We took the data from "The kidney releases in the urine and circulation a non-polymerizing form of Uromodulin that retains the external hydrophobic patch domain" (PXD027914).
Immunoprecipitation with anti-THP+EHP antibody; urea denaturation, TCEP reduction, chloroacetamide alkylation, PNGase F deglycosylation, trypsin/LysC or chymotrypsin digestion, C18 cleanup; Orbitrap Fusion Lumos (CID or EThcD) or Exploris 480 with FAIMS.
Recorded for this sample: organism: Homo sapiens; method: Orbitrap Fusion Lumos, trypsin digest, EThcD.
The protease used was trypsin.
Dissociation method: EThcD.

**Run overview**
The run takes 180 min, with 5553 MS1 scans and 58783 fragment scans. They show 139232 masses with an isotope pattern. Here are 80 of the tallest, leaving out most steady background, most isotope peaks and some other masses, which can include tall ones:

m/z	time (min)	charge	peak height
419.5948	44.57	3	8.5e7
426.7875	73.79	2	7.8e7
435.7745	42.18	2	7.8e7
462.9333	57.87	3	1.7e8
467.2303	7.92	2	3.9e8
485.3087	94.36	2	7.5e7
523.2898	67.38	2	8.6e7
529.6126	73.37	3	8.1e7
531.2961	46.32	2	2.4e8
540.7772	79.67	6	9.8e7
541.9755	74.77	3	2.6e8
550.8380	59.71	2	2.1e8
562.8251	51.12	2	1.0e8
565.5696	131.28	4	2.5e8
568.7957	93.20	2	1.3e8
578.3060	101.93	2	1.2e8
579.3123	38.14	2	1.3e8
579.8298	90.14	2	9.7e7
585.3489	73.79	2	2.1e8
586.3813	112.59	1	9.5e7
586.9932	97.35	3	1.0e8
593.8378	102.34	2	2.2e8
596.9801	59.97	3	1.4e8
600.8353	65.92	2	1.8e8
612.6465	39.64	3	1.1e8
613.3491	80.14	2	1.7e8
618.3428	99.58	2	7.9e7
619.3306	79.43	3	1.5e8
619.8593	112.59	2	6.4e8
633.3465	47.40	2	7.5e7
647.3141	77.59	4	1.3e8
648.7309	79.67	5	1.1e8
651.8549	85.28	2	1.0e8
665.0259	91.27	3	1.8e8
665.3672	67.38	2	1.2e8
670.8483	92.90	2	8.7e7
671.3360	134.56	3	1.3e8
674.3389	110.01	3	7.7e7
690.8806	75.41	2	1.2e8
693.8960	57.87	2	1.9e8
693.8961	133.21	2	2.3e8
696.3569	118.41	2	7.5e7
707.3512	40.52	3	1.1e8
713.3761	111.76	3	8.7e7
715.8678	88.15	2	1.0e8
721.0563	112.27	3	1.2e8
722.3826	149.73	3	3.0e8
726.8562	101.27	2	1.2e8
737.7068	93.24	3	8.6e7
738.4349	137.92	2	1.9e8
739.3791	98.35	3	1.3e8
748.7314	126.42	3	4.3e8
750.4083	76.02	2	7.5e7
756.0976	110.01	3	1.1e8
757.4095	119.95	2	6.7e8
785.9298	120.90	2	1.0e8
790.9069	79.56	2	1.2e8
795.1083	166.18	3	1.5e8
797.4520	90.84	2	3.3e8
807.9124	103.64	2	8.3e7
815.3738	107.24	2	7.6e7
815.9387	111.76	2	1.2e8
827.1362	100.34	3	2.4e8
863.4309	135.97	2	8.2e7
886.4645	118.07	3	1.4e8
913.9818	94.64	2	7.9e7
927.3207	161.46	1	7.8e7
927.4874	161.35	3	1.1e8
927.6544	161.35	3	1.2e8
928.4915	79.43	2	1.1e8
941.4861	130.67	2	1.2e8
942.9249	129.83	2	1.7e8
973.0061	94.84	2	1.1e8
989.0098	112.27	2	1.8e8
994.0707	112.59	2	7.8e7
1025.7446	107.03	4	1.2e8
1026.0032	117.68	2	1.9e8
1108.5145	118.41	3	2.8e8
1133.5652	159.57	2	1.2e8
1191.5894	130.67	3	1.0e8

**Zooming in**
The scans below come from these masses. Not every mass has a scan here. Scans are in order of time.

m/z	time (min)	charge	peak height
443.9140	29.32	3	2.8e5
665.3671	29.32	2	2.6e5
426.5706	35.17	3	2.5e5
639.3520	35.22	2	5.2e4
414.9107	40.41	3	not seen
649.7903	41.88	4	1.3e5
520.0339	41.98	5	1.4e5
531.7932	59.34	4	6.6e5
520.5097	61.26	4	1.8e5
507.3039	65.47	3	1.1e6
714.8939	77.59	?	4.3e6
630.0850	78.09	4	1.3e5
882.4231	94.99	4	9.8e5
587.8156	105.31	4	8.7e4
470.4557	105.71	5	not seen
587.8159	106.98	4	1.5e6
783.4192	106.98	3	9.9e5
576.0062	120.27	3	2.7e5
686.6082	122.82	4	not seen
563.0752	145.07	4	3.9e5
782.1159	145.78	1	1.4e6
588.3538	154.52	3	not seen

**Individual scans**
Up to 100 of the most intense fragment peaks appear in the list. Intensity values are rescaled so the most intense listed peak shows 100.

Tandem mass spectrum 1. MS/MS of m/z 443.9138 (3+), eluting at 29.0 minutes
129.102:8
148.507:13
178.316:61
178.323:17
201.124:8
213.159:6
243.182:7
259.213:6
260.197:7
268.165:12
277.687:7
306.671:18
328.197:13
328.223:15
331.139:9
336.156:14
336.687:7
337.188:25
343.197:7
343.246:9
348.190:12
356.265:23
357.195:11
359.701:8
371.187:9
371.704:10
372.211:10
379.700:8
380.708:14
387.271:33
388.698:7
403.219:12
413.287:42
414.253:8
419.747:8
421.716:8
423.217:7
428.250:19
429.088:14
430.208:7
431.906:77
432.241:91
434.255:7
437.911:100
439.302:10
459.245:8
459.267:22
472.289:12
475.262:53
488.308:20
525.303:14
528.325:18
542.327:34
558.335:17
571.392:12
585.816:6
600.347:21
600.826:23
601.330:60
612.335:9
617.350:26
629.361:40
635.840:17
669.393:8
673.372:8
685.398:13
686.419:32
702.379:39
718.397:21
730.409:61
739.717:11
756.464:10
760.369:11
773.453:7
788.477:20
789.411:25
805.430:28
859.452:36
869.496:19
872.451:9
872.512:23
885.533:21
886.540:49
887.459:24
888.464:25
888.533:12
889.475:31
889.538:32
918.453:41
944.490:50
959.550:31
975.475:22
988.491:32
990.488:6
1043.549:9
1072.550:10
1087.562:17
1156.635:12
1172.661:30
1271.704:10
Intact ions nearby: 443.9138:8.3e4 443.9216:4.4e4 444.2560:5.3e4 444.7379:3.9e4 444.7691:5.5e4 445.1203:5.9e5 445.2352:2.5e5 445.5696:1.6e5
Rank 1: KPLGESTEEVLK [very strong, 99%]
Fragment matches:
* 129.102 = y1-H2O
* 243.182 = c2
* 260.197 = y2
* 268.165 = int. PLG
* 306.671 = b6(2+)
* 343.246 = z3
* 348.190 = b7-H2O(2+)
* 356.265 = c3
* 357.195 = b7(2+)
* 359.701 = y6(2+)
* 403.219 = y7(2+)
* 413.287 = c4
* 421.716 = b8(2+)
* 437.911 = precursor-H2O(3+)
* 472.289 = z4
* 488.308 = y4
* 525.303 = b5
* 542.327 = c5
* 600.826 = c11(2+)
* 601.330 = z5
* 612.335 = b6
* 617.350 = y5
* 629.361 = c6
* 702.379 = z6
* 718.397 = y6
* 730.409 = c7
* 789.411 = z7
* 805.430 = y7
* 859.452 = c8
* 918.453 = z8
* 975.475 = z9
* 988.491 = c9
* 1087.562 = c10

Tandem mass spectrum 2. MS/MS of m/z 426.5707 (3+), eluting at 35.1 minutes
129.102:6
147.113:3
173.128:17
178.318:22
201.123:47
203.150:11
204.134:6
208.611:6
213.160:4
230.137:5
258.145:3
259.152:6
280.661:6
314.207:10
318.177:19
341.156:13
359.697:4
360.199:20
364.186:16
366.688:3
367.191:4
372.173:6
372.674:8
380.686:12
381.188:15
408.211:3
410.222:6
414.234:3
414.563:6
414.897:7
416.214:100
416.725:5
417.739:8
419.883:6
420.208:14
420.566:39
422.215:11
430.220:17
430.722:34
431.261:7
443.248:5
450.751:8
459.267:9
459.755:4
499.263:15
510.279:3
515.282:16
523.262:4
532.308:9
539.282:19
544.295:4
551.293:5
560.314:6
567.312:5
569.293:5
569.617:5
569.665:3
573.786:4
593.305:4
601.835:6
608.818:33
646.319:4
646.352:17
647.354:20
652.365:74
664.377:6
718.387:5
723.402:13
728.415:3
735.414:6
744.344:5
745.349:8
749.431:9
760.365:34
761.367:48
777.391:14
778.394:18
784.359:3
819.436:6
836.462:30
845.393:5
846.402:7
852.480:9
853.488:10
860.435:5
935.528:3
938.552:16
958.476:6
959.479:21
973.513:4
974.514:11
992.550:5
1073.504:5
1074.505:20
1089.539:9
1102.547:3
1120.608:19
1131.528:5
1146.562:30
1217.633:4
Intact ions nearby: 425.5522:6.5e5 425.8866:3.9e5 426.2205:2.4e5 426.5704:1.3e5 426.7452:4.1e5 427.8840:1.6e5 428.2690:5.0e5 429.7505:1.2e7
Rank 1: EGHIPLATVGQR [very strong, 99%]
Fragment matches:
* 230.137 = y4(2+)
* 258.145 = int. TVG
* 280.661 = y5(2+)
* 341.156 = c3
* 359.697 = b7(2+)
* 360.199 = y3
* 410.222 = b8(2+)
* 420.566 = precursor-H2O(3+)
* 443.248 = z4
* 450.751 = b9-H2O(2+)
* 459.267 = y4
* 459.755 = b9(2+)
* 544.295 = z5
* 551.293 = c5
* 560.314 = y5
* 647.354 = b6
* 664.377 = c6
* 718.387 = b7
* 728.415 = z7
* 735.414 = c7
* 819.436 = b8
* 836.462 = c8
* 935.528 = c9
* 938.552 = z9
* 992.550 = c10
* 1120.608 = c11
Likely co-fragmented peptide: KGDLTNMVPDGK/3 at m/z 425.55, with y1 147.113, y2 204.134, b4 414.234, y4 416.214, b5 515.282, y6 646.319, b7 760.365

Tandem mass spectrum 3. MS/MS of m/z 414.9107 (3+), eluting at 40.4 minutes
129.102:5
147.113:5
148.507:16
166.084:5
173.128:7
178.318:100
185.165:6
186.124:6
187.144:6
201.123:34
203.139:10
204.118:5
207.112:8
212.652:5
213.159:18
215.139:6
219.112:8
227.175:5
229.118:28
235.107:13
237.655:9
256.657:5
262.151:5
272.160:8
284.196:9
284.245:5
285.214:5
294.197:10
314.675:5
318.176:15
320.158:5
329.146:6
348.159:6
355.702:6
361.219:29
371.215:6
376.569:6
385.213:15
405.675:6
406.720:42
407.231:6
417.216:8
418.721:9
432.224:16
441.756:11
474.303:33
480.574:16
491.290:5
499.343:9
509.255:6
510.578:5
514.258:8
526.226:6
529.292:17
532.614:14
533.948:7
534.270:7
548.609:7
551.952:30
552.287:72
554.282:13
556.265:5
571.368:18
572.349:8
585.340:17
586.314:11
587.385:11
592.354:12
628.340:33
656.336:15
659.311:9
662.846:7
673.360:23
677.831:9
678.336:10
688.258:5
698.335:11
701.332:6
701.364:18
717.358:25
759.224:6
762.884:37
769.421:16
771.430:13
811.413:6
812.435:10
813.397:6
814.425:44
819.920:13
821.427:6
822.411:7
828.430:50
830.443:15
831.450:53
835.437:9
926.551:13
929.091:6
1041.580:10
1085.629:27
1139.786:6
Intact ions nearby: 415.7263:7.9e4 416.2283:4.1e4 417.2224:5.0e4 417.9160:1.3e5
Rank 1: GKDNGALLIVSR [very strong, 99%]
Fragment matches:
* 186.124 = b2
* 237.655 = y4(2+)
* 262.151 = y2
* 294.197 = y5(2+)
* 318.176 = c3
* 320.158 = b7-NH3(2+)
* 361.219 = y3
* 385.213 = b8(2+)
* 432.224 = c4
* 441.756 = b9(2+)
* 474.303 = y4
* 491.290 = b10(2+)
* 526.226 = b6-NH3
* 571.368 = z5
* 585.340 = z11(2+)
* 587.385 = y5
* 628.340 = a7
* 656.336 = b7
* 673.360 = c7
* 769.421 = b8
* 926.551 = z9
* 1041.580 = z10
* 1085.629 = c11

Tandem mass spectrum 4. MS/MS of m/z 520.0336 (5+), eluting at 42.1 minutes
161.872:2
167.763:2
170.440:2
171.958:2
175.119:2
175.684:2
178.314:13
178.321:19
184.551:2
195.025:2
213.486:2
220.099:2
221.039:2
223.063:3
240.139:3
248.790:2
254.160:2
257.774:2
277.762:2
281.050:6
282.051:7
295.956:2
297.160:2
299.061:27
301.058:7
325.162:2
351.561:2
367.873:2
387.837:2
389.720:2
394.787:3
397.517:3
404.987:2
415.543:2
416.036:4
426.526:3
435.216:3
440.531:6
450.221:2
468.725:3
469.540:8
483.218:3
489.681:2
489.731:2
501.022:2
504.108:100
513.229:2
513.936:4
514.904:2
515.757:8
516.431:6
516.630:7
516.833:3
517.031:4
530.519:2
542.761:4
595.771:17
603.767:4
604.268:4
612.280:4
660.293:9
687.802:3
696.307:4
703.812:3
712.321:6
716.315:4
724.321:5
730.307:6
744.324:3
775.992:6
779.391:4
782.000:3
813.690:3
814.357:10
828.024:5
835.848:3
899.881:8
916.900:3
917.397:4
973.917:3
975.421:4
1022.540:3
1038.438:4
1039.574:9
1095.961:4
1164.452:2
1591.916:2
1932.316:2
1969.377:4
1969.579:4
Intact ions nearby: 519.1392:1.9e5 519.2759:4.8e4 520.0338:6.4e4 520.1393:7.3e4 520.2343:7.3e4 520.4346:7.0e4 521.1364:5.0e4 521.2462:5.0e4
Rank 1: VHNSGHWTTEGAEC(cam)SQFENHLR [very strong, 99%]
Fragment matches:
* 175.119 = y1
* 254.160 = c2
* 325.162 = c6(2+)
* 397.517 = y9(3+)
* 426.526 = b12(3+)
* 440.531 = y10(3+)
* 468.725 = c8(2+)
* 469.540 = b13(3+)
* 483.218 = y12(3+)
* 515.757 = y8(2+)
* 516.431 = precursor-H2O(5+)
* 516.630 = precursor-NH3(5+)
* 516.833 = precursor-NH3(5+)+i
* 517.031 = precursor-NH3(5+)+2i
* 595.771 = y9(2+)
* 603.767 = b11(2+)
* 604.268 = b11(2+)+i
* 612.280 = c11(2+)
* 660.293 = y10(2+)
* 687.802 = z11(2+)
* 703.812 = b13(2+)
* 712.321 = c13(2+)
* 716.315 = z12(2+)
* 724.321 = y12(2+)
* 730.307 = c19(3+)
* 775.992 = c20(3+)
* 782.000 = z20(3+)
* 813.690 = c21(3+)
* 835.848 = c15(2+)
* 899.881 = c16(2+)
* 973.917 = y16-H2O(2+)

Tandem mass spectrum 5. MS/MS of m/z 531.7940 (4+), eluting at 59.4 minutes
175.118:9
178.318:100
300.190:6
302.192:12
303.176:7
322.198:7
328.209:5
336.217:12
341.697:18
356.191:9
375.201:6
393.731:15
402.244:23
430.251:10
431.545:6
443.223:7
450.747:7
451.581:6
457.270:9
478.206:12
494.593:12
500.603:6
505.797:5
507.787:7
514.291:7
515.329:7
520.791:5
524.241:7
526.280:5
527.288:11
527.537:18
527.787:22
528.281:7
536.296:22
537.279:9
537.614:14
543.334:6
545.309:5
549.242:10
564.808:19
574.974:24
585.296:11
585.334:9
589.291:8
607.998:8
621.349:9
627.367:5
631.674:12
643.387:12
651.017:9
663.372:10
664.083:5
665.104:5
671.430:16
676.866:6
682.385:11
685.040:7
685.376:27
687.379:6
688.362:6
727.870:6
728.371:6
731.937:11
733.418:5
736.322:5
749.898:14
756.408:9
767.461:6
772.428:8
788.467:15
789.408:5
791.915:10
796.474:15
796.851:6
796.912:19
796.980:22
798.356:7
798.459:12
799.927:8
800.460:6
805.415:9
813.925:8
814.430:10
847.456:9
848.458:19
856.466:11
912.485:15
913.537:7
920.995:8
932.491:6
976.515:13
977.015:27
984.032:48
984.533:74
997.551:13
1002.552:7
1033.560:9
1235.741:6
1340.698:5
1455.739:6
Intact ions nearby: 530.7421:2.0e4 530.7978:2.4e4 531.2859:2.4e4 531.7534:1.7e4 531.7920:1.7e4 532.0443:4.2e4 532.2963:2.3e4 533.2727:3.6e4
Rank 1: RQQLKDEVGGLQEQLVQR [very strong, 99%]
Fragment matches:
* 175.118 = y1
* 302.192 = c2
* 303.176 = y2
* 322.198 = y5(2+)
* 336.217 = c5(2+)
* 356.191 = int. GGLQ
* 393.731 = c6(2+)
* 402.244 = y3
* 430.251 = c3
* 450.747 = y7(2+)
* 451.581 = b12(3+)
* 494.593 = b13(3+)
* 507.787 = c8(2+)
* 515.329 = y4
* 527.288 = precursor-H2O(4+)
* 527.537 = precursor-NH3(4+)
* 527.787 = b9(2+)
* 528.281 = z14(3+)
* 536.296 = c9(2+)
* 537.279 = b14(3+)
* 537.614 = b14(3+)+i
* 543.334 = c4
* 564.808 = c10(2+)
* 574.974 = b15(3+)
* 607.998 = b16(3+)
* 621.349 = c11(2+)
* 627.367 = z5
* 643.387 = y5
* 671.430 = c5
* 676.866 = b12(2+)
* 685.376 = c12(2+)
* 727.870 = z13(2+)
* 728.371 = z13(2+)+i
* 749.898 = c13(2+)
* 756.408 = z6
* 772.428 = y6
* 791.915 = z14(2+)
* 799.927 = y14(2+)
* 805.415 = b14(2+)
* 813.925 = c14(2+)
* 814.430 = c14(2+)+i
* 847.456 = y15-H2O(2+)
* 848.458 = z15(2+)
* 856.466 = y15(2+)
* 912.485 = z16(2+)
* 976.515 = z17(2+)
* 977.015 = z17(2+)+i
* 984.032 = c17(2+)
* 984.533 = y17(2+)
* 1455.739 = z13+H

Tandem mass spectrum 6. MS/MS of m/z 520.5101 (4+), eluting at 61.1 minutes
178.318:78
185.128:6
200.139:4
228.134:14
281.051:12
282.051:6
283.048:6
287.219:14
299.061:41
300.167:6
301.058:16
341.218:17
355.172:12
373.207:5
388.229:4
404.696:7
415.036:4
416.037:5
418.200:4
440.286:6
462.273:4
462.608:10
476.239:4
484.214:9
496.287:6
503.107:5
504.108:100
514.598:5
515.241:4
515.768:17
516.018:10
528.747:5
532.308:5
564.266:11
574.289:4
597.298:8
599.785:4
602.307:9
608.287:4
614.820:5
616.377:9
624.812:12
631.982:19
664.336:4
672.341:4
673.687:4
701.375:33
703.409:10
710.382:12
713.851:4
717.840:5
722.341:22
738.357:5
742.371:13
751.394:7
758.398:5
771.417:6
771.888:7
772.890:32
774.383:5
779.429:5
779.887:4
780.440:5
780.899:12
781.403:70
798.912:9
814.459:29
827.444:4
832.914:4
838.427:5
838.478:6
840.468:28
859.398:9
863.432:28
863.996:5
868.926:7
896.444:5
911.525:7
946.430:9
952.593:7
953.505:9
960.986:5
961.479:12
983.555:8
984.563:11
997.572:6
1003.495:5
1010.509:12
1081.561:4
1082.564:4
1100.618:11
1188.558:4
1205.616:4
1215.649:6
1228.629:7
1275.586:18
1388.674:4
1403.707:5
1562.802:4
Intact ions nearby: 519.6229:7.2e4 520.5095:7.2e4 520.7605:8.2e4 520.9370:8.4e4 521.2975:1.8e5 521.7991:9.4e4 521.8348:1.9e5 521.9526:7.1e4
Rank 1: HAEEILKDAGFNAWHNAR [strong, 90%]
Fragment matches:
* 355.172 = c3
* 484.214 = c4
* 528.747 = z9(2+)
* 564.266 = z10(2+)
* 597.298 = c5
* 614.820 = c11(2+)
* 710.382 = c6
* 738.357 = z6
* 742.371 = z13(2+)
* 798.912 = z14(2+)
* 838.478 = c7
* 863.432 = z15(2+)
* 868.926 = c15(2+)
* 953.505 = c8
* 1081.561 = c10
* 1082.564 = c10+i
* 1228.629 = c11

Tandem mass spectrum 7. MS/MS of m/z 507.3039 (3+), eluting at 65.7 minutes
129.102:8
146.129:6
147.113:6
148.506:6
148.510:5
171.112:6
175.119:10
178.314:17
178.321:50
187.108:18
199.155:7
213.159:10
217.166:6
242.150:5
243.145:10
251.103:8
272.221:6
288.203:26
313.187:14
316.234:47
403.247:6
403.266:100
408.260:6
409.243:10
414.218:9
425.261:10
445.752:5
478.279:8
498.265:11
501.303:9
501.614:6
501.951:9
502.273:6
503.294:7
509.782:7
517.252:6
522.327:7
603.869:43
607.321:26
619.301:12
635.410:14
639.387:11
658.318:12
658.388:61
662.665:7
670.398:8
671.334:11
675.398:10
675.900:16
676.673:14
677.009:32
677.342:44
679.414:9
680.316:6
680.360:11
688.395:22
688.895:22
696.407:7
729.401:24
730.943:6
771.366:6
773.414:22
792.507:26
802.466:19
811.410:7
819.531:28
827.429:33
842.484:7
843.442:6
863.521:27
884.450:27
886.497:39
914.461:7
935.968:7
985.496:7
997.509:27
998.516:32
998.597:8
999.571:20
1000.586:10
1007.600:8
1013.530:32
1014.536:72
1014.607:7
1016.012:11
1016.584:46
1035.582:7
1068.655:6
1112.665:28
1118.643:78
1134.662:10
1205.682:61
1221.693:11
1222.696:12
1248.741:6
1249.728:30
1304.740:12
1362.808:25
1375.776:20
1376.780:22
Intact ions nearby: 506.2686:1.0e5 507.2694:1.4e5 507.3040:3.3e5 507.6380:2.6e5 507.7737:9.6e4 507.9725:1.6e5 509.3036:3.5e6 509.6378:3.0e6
Rank 1: KAVSTPGDILLHIR [very strong, 99%]
Fragment matches:
* 146.129 = c1
* 171.112 = int. AV
* 175.119 = y1
* 187.108 = int. VS
* 217.166 = c2
* 288.203 = y2
* 316.234 = c3
* 403.266 = c4
* 409.243 = z3
* 425.261 = y3
* 501.303 = precursor-H2O(3+)
* 522.327 = z4
* 635.410 = z5
* 658.388 = c7
* 688.395 = z13(2+)
* 688.895 = z13(2+)+i
* 696.407 = y13(2+)
* 773.414 = c8
* 863.521 = z7
* 886.497 = c9
* 1016.584 = y9-NH3
* 1112.665 = c11
* 1118.643 = z10
* 1134.662 = y10
* 1205.682 = z11
* 1221.693 = y11
* 1222.696 = y11+i
* 1249.728 = c12
* 1304.740 = z12
* 1362.808 = c13
* 1375.776 = z13
* 1376.780 = z13+H

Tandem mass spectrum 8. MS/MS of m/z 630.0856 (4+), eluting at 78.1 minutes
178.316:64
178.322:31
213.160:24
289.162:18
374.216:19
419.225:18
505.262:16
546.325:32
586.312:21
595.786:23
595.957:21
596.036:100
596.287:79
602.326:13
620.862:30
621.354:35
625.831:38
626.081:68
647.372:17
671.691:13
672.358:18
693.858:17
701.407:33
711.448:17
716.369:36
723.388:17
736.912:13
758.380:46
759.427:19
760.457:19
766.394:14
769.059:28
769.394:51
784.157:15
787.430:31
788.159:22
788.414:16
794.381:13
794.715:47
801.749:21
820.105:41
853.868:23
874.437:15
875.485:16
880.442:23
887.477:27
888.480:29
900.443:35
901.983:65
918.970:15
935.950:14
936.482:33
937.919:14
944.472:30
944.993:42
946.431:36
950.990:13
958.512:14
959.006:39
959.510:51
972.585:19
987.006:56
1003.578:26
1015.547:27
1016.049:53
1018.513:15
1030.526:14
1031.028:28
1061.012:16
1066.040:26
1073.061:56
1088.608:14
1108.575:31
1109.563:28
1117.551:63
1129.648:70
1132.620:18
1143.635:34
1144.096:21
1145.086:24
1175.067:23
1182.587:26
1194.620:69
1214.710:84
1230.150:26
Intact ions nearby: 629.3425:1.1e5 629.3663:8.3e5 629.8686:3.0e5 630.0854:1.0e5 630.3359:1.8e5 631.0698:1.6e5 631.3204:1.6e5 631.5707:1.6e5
Rank 1: VLASASTLDKELRDGATGNIDAATK [very strong, 99%]
Fragment matches:
* 213.160 = b2
* 374.216 = z4
* 505.262 = y5
* 546.325 = c6
* 602.326 = z6
* 625.831 = precursor-NH3(4+)
* 626.081 = precursor-NH3(4+)+i
* 647.372 = c7
* 671.691 = b20(3+)
* 693.858 = z14(2+)
* 701.407 = c13(2+)
* 716.369 = z7
* 758.380 = z15(2+)
* 760.457 = c8
* 766.394 = y15(2+)
* 769.059 = y23(3+)
* 769.394 = y23(3+)+i
* 787.430 = c15(2+)
* 874.437 = z9
* 875.485 = c9
* 901.983 = c18(2+)
* 936.482 = z18(2+)
* 944.472 = y10-NH3
* 959.006 = c19(2+)
* 959.510 = c19(2+)+i
* 987.006 = z19(2+)
* 1003.578 = c10
* 1015.547 = c20(2+)
* 1016.049 = c20(2+)+i
* 1018.513 = y11
* 1030.526 = z20(2+)
* 1031.028 = z20(2+)+i
* 1066.040 = z21(2+)
* 1073.061 = c21(2+)
* 1108.575 = c22(2+)
* 1109.563 = z22(2+)
* 1132.620 = c11
* 1144.096 = c23(2+)
* 1194.620 = c24(2+)

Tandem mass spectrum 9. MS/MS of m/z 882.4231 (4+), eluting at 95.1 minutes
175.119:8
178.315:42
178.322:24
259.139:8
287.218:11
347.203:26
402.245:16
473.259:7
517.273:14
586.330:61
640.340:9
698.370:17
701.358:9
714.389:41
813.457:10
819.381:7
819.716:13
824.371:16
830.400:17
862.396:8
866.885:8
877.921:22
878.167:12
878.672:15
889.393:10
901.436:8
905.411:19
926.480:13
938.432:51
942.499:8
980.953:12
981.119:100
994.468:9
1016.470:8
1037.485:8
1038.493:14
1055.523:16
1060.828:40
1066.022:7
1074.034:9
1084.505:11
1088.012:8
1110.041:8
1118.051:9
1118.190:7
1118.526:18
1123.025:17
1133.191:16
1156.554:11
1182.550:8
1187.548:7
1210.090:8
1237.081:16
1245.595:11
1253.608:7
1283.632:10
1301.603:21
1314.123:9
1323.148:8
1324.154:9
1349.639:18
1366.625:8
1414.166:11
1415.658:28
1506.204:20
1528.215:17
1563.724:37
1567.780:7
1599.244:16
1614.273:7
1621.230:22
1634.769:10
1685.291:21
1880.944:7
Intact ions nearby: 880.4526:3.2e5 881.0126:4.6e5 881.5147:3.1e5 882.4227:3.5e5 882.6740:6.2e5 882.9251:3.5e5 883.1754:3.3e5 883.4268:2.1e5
Rank 1: LRDDSPEAHSGQSSYEIAAAAAEVEEVQPAAATR [very strong, 99%]
Fragment matches:
* 175.119 = y1
* 259.139 = c4(2+)
* 287.218 = c2
* 347.203 = y3
* 402.245 = c3
* 473.259 = z5
* 517.273 = c4
* 586.330 = y6
* 698.370 = z7
* 701.358 = c6
* 714.389 = y7
* 813.457 = y8
* 819.381 = b24(3+)
* 819.716 = b24(3+)+i
* 824.371 = c15(2+)
* 830.400 = c7
* 862.396 = b25(3+)
* 877.921 = precursor-H2O(4+)
* 878.167 = precursor-NH3(4+)
* 901.436 = c8
* 905.411 = b26(3+)
* 926.480 = z9
* 938.432 = b27(3+)
* 942.499 = y9
* 980.953 = c18(2+)
* 981.119 = b28(3+)
* 1016.470 = c19(2+)
* 1037.485 = c9-H
* 1038.493 = c9
* 1055.523 = z10
* 1060.828 = b31(3+)
* 1066.022 = z21(2+)
* 1074.034 = y21(2+)
* 1084.505 = b32(3+)
* 1118.190 = b33(3+)
* 1118.526 = b33(3+)+i
* 1123.025 = c22(2+)
* 1133.191 = z33(3+)
* 1182.550 = c11
* 1187.548 = c23(2+)
* 1210.090 = y24(2+)
* 1237.081 = c24(2+)
* 1245.595 = z25(2+)
* 1253.608 = y25(2+)
* 1283.632 = z12
* 1301.603 = c25(2+)
* 1314.123 = z26(2+)
* 1349.639 = z27(2+)
* 1414.166 = z28(2+)
* 1415.658 = c27(2+)
* 1506.204 = z30(2+)
* 1528.215 = c29(2+)
* 1563.724 = c30(2+)
* 1567.780 = z16
* 1599.244 = c31(2+)
* 1621.230 = z32(2+)
* 1634.769 = c32(2+)
* 1685.291 = c33(2+)
* 1880.944 = z19

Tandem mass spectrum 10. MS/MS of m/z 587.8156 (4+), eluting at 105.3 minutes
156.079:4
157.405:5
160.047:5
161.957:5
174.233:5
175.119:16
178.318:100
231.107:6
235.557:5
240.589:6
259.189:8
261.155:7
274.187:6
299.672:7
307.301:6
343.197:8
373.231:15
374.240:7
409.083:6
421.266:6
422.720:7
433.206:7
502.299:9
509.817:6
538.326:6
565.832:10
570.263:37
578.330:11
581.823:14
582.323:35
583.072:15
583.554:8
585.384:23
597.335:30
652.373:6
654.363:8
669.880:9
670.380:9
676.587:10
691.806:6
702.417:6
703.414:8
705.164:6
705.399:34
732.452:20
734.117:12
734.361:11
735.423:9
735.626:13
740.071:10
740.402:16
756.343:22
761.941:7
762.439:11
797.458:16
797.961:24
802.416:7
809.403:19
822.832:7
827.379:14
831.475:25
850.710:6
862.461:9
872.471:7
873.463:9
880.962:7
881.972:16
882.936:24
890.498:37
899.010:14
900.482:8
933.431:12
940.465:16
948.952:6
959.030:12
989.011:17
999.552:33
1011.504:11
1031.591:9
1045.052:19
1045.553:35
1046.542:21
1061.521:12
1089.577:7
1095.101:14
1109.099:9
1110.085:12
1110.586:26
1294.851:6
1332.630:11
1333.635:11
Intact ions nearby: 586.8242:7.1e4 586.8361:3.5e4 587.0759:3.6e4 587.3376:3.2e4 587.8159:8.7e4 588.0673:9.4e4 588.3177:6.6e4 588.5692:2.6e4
Rank 1: DKDGHWALAYTGTIAFIVNKK [very strong, 99%]
Fragment matches:
* 259.189 = z2
* 261.155 = c2
* 343.197 = int. GTIA
* 373.231 = z3
* 374.240 = z3+H
* 433.206 = c4
* 570.263 = c5
* 583.554 = precursor-NH3(4+)
* 585.384 = z5
* 669.880 = z12(2+)
* 670.380 = z12(2+)+i
* 705.399 = z13(2+)
* 732.452 = z6
* 756.343 = c6
* 761.941 = z14(2+)
* 762.439 = z14(2+)+i
* 797.458 = z15(2+)
* 797.961 = z15(2+)+i
* 809.403 = c15(2+)
* 827.379 = c7
* 882.936 = c16(2+)
* 890.498 = z16(2+)
* 940.465 = c8
* 959.030 = z17(2+)
* 989.011 = c18(2+)
* 1011.504 = c9
* 1045.052 = z19(2+)
* 1045.553 = z19(2+)+i
* 1109.099 = z20(2+)
* 1110.085 = c20(2+)
* 1110.586 = c20(2+)+i
* 1332.630 = c12
* 1333.635 = c12+i

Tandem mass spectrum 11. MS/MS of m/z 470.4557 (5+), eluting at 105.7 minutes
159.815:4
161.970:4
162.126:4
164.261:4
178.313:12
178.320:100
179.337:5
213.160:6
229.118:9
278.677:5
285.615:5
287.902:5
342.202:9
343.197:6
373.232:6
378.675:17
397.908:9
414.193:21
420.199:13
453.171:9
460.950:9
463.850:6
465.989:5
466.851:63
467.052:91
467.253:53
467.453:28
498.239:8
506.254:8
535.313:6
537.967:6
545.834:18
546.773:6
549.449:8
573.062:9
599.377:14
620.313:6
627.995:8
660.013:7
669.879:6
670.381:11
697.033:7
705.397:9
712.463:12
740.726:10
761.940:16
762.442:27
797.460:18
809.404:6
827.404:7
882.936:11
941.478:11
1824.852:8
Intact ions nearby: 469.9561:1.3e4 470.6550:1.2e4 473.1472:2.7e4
The same neutral mass as scan 10, in a different charge state and at about the same time. Shared peaks include that scan's c15(2+), c16(2+), z3, z12(2+), z13(2+), z14(2+) and z15(2+).
Rank 1: DKDGHWALAYTGTIAFIVNKK [very strong, 99%]
Fragment matches:
* 213.160 = int. IV
* 343.197 = int. GTIA
* 373.232 = z3
* 378.675 = c6(2+)
* 397.908 = y11(3+)
* 414.193 = c7(2+)
* 420.199 = b11(3+)
* 466.851 = precursor-H2O(5+)
* 467.052 = precursor-NH3(5+)
* 467.253 = precursor-NH3(5+)+i
* 467.453 = precursor-NH3(5+)+2i
* 506.254 = c9(2+)
* 545.834 = y10(2+)
* 669.879 = z12(2+)
* 697.033 = z19(3+)
* 705.397 = z13(2+)
* 761.940 = z14(2+)
* 762.442 = z14(2+)+i
* 797.460 = z15(2+)
* 809.404 = c15(2+)
* 882.936 = c16(2+)

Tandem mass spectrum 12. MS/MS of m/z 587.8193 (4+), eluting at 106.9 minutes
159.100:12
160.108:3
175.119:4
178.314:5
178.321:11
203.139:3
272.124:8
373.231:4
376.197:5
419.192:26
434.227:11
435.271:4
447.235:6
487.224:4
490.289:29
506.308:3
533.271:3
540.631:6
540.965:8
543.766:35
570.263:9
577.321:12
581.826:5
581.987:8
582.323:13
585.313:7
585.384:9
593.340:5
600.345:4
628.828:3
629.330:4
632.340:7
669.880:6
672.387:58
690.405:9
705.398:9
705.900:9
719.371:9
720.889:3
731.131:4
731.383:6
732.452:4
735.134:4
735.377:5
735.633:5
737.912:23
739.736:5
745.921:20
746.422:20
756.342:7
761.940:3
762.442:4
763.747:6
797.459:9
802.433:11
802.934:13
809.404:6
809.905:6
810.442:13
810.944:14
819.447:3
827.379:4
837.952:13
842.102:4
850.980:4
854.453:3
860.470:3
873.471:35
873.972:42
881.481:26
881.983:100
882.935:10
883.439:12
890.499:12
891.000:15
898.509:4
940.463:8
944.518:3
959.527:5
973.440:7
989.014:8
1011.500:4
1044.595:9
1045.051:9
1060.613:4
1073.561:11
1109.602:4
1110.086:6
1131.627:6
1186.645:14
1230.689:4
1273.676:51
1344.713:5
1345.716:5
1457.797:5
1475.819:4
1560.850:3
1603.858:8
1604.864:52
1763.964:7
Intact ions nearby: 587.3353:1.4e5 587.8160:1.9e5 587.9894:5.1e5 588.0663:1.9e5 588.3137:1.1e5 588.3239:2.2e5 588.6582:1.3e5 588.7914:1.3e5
Same neutral mass as scan 11, in a different charge state. Recurring here: that scan's c15(2+), c16(2+), z3, z12(2+), z13(2+), z14(2+) and z15(2+).
Rank 1: DKDGHWALAYTGTIAFIVNKK [strong, 90%]
Fragment matches:
* 373.231 = z3
* 570.263 = c5
* 585.384 = z5
* 669.880 = z12(2+)
* 705.398 = z13(2+)
* 705.900 = z13(2+)+i
* 732.452 = z6
* 739.736 = z20(3+)
* 756.342 = c6
* 761.940 = z14(2+)
* 762.442 = z14(2+)+i
* 797.459 = z15(2+)
* 809.404 = c15(2+)
* 809.905 = c15(2+)+i
* 827.379 = c7
* 882.935 = c16(2+)
* 883.439 = c16(2+)+i
* 890.499 = z16(2+)
* 891.000 = z16(2+)+i
* 898.509 = y16(2+)
* 940.463 = c8
* 989.014 = c18(2+)
* 1011.500 = c9
* 1045.051 = z19(2+)
* 1110.086 = c20(2+)
Likely co-fragmented peptide: AAEFPVSKPELSALFR/3 at m/z 587.99, with y1 175.119, b3 272.124, b4 419.192, y3 435.271, y4 506.308, y5 593.340, y9 1060.613

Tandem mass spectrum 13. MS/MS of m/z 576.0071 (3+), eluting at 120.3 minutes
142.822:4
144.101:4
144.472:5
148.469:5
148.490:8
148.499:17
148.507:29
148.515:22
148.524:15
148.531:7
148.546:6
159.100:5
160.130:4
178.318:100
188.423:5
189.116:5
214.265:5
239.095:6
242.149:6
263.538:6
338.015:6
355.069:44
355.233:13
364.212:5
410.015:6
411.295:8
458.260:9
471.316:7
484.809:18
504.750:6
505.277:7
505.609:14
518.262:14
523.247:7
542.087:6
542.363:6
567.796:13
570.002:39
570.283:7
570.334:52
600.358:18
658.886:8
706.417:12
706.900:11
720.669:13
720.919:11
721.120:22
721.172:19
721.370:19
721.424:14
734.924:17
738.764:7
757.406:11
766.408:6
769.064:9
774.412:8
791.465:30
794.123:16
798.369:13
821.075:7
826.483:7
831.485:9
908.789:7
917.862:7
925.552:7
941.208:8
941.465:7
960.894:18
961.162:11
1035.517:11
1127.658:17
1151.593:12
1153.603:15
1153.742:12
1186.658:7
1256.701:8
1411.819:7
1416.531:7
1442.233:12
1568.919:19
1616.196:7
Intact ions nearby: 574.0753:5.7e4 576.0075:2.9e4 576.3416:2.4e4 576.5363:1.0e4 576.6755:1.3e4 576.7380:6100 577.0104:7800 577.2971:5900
Rank 1: QLGILGLGAVGMEIAKR [very strong, 99%]
Fragment matches:
* 144.101 = z2(2+)
* 159.100 = z1
* 242.149 = b2
* 471.316 = z4
* 542.363 = c5
* 570.002 = precursor-H2O(3+)
* 570.334 = precursor-NH3(3+)
* 600.358 = z5
* 706.417 = z14(2+)
* 734.924 = z15(2+)
* 791.465 = z16(2+)
* 1127.658 = c12
* 1186.658 = z12+H
* 1256.701 = c13
* 1411.819 = z14
* 1568.919 = c16

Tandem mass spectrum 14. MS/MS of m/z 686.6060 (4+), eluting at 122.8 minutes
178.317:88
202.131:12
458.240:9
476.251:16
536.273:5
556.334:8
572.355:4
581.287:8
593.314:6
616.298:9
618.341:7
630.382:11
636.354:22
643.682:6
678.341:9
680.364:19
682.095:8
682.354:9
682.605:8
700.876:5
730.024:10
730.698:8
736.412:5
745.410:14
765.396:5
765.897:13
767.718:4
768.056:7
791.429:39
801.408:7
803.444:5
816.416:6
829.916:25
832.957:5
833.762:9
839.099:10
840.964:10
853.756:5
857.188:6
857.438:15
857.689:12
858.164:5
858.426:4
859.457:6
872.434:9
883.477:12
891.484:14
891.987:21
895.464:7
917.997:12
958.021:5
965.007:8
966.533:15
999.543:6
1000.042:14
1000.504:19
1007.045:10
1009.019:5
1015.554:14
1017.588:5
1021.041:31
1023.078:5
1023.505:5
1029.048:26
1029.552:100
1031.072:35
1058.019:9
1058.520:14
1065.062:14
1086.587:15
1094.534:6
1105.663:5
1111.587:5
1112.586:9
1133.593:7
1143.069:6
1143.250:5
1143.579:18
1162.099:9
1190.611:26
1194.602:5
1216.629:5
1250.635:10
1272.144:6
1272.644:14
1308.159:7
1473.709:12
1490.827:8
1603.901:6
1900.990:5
Rank 1: LDLTLGDMIPEEERVVTISHGGYAK [very strong, 99%]
Fragment matches:
* 202.131 = z2
* 458.240 = y9-H2O(2+)
* 556.334 = b5
* 572.355 = c5-H
* 616.298 = z6
* 630.382 = c6
* 636.354 = z12(2+)
* 682.354 = precursor-NH3(4+)
* 682.605 = precursor-NH3(4+)+i
* 700.876 = z13(2+)
* 730.024 = y20(3+)
* 745.410 = c7
* 765.396 = z14(2+)
* 767.718 = y21(3+)
* 768.056 = y21(3+)+i
* 801.408 = y22(3+)
* 816.416 = z8
* 829.916 = z15(2+)
* 833.762 = z23(3+)
* 839.099 = y23(3+)
* 965.007 = c17(2+)
* 1000.504 = z18(2+)
* 1058.019 = z19(2+)
* 1058.520 = z19(2+)+i
* 1065.062 = c19(2+)
* 1086.587 = c10
* 1094.534 = y20(2+)
* 1133.593 = c20(2+)
* 1143.069 = z21(2+)
* 1162.099 = c21(2+)
* 1190.611 = c22(2+)
* 1272.144 = c23(2+)
* 1272.644 = c23(2+)+i
* 1473.709 = c13

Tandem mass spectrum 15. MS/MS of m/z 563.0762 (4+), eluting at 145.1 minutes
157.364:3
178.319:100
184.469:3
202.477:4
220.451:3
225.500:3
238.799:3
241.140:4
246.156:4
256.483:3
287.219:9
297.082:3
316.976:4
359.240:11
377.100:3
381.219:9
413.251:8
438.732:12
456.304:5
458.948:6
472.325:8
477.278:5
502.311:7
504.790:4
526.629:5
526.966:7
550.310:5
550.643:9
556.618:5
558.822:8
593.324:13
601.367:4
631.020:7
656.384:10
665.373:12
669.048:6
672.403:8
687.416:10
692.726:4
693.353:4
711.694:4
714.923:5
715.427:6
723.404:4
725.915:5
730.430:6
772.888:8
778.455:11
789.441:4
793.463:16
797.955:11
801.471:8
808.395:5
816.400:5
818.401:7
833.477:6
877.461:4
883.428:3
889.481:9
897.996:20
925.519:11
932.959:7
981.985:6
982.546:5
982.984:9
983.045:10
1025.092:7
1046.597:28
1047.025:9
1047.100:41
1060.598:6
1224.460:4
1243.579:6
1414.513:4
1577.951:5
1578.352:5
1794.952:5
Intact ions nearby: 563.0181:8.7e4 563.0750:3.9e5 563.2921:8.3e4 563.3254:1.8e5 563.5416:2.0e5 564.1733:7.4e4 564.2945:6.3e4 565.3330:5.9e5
Rank 1: LRNTYLDPLHLLQAELLAR [very strong, 99%]
Fragment matches:
* 246.156 = y2
* 287.219 = c2
* 359.240 = y3
* 381.219 = b6(2+)
* 438.732 = b7(2+)
* 456.304 = z4
* 472.325 = y4
* 502.311 = c4
* 526.629 = b13(3+)
* 526.966 = b13(3+)+i
* 550.310 = b14(3+)
* 550.643 = b14(3+)+i
* 558.822 = precursor-NH3(4+)
* 593.324 = b15(3+)
* 601.367 = y5
* 631.020 = b16(3+)
* 656.384 = z6
* 665.373 = c5
* 672.403 = y6
* 687.416 = y12(2+)
* 778.455 = c6
* 789.441 = b13(2+)
* 793.463 = z14(2+)
* 797.955 = c13(2+)
* 801.471 = y14(2+)
* 833.477 = c14(2+)
* 889.481 = b15(2+)
* 897.996 = c15(2+)
* 925.519 = z16(2+)
* 982.546 = z17(2+)
* 983.045 = z17(2+)+i
* 1046.597 = c18(2+)
* 1047.100 = c18(2+)+i
* 1060.598 = z18(2+)

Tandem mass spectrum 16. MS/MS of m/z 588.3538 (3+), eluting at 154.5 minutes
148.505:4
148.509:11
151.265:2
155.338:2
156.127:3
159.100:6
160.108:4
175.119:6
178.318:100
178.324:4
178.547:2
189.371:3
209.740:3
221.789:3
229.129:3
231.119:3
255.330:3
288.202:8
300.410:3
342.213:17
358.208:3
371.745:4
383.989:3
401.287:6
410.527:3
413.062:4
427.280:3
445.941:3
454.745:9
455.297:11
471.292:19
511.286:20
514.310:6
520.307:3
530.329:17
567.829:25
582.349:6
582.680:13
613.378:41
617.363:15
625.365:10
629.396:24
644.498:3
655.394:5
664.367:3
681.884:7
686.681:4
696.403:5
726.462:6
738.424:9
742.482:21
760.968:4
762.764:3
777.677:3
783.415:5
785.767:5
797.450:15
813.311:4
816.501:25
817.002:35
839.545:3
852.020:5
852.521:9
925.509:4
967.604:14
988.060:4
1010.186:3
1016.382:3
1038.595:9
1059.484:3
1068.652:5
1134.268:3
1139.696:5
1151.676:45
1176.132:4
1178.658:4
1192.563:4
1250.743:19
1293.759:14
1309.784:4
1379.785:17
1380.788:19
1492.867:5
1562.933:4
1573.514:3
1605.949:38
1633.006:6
Rank 1: DKPLGPATQILVELLR [very strong, 99%]
Fragment matches:
* 159.100 = z1
* 175.119 = y1
* 288.202 = y2
* 358.208 = c3
* 371.745 = y6(2+)
* 401.287 = y3
* 454.745 = b9(2+)
* 471.292 = c4
* 511.286 = b5
* 514.310 = z4
* 530.329 = y4
* 567.829 = b11(2+)
* 582.349 = precursor-H2O(3+)
* 582.680 = precursor-NH3(3+)
* 613.378 = z5
* 617.363 = b12(2+)
* 625.365 = c6
* 629.396 = y5
* 655.394 = y12(2+)
* 681.884 = b13(2+)
* 696.403 = c7
* 726.462 = z6
* 738.424 = b14(2+)
* 742.482 = y6
* 797.450 = c8
* 816.501 = z15(2+)
* 817.002 = z15(2+)+i
* 839.545 = z7
* 925.509 = c9
* 967.604 = z8
* 1038.595 = c10
* 1068.652 = z9
* 1139.696 = z10
* 1151.676 = c11
* 1250.743 = c12
* 1293.759 = z12
* 1309.784 = y12
* 1379.785 = c13
* 1380.788 = c13+i
* 1492.867 = c14
* 1605.949 = c15
* 1633.006 = z15+H

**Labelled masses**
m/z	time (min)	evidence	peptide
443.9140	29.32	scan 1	KPLGESTEEVLK
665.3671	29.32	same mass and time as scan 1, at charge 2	KPLGESTEEVLK
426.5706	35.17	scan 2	EGHIPLATVGQR
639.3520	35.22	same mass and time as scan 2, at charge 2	EGHIPLATVGQR
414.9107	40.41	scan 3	GKDNGALLIVSR
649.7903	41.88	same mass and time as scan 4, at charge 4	VHNSGHWTTEGAEC(cam)SQFENHLR
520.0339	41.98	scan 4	VHNSGHWTTEGAEC(cam)SQFENHLR
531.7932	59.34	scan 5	RQQLKDEVGGLQEQLVQR
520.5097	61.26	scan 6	HAEEILKDAGFNAWHNAR
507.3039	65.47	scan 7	KAVSTPGDILLHIR
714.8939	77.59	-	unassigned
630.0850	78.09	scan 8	VLASASTLDKELRDGATGNIDAATK
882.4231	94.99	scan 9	LRDDSPEAHSGQSSYEIAAAAAEVEEVQPAAATR
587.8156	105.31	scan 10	DKDGHWALAYTGTIAFIVNKK
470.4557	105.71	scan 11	DKDGHWALAYTGTIAFIVNKK
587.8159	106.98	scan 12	DKDGHWALAYTGTIAFIVNKK
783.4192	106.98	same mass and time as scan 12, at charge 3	DKDGHWALAYTGTIAFIVNKK
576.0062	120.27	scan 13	QLGILGLGAVGMEIAKR
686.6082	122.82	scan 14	LDLTLGDMIPEEERVVTISHGGYAK
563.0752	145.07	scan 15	LRNTYLDPLHLLQAELLAR
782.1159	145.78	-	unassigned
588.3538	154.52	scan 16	DKPLGPATQILVELLR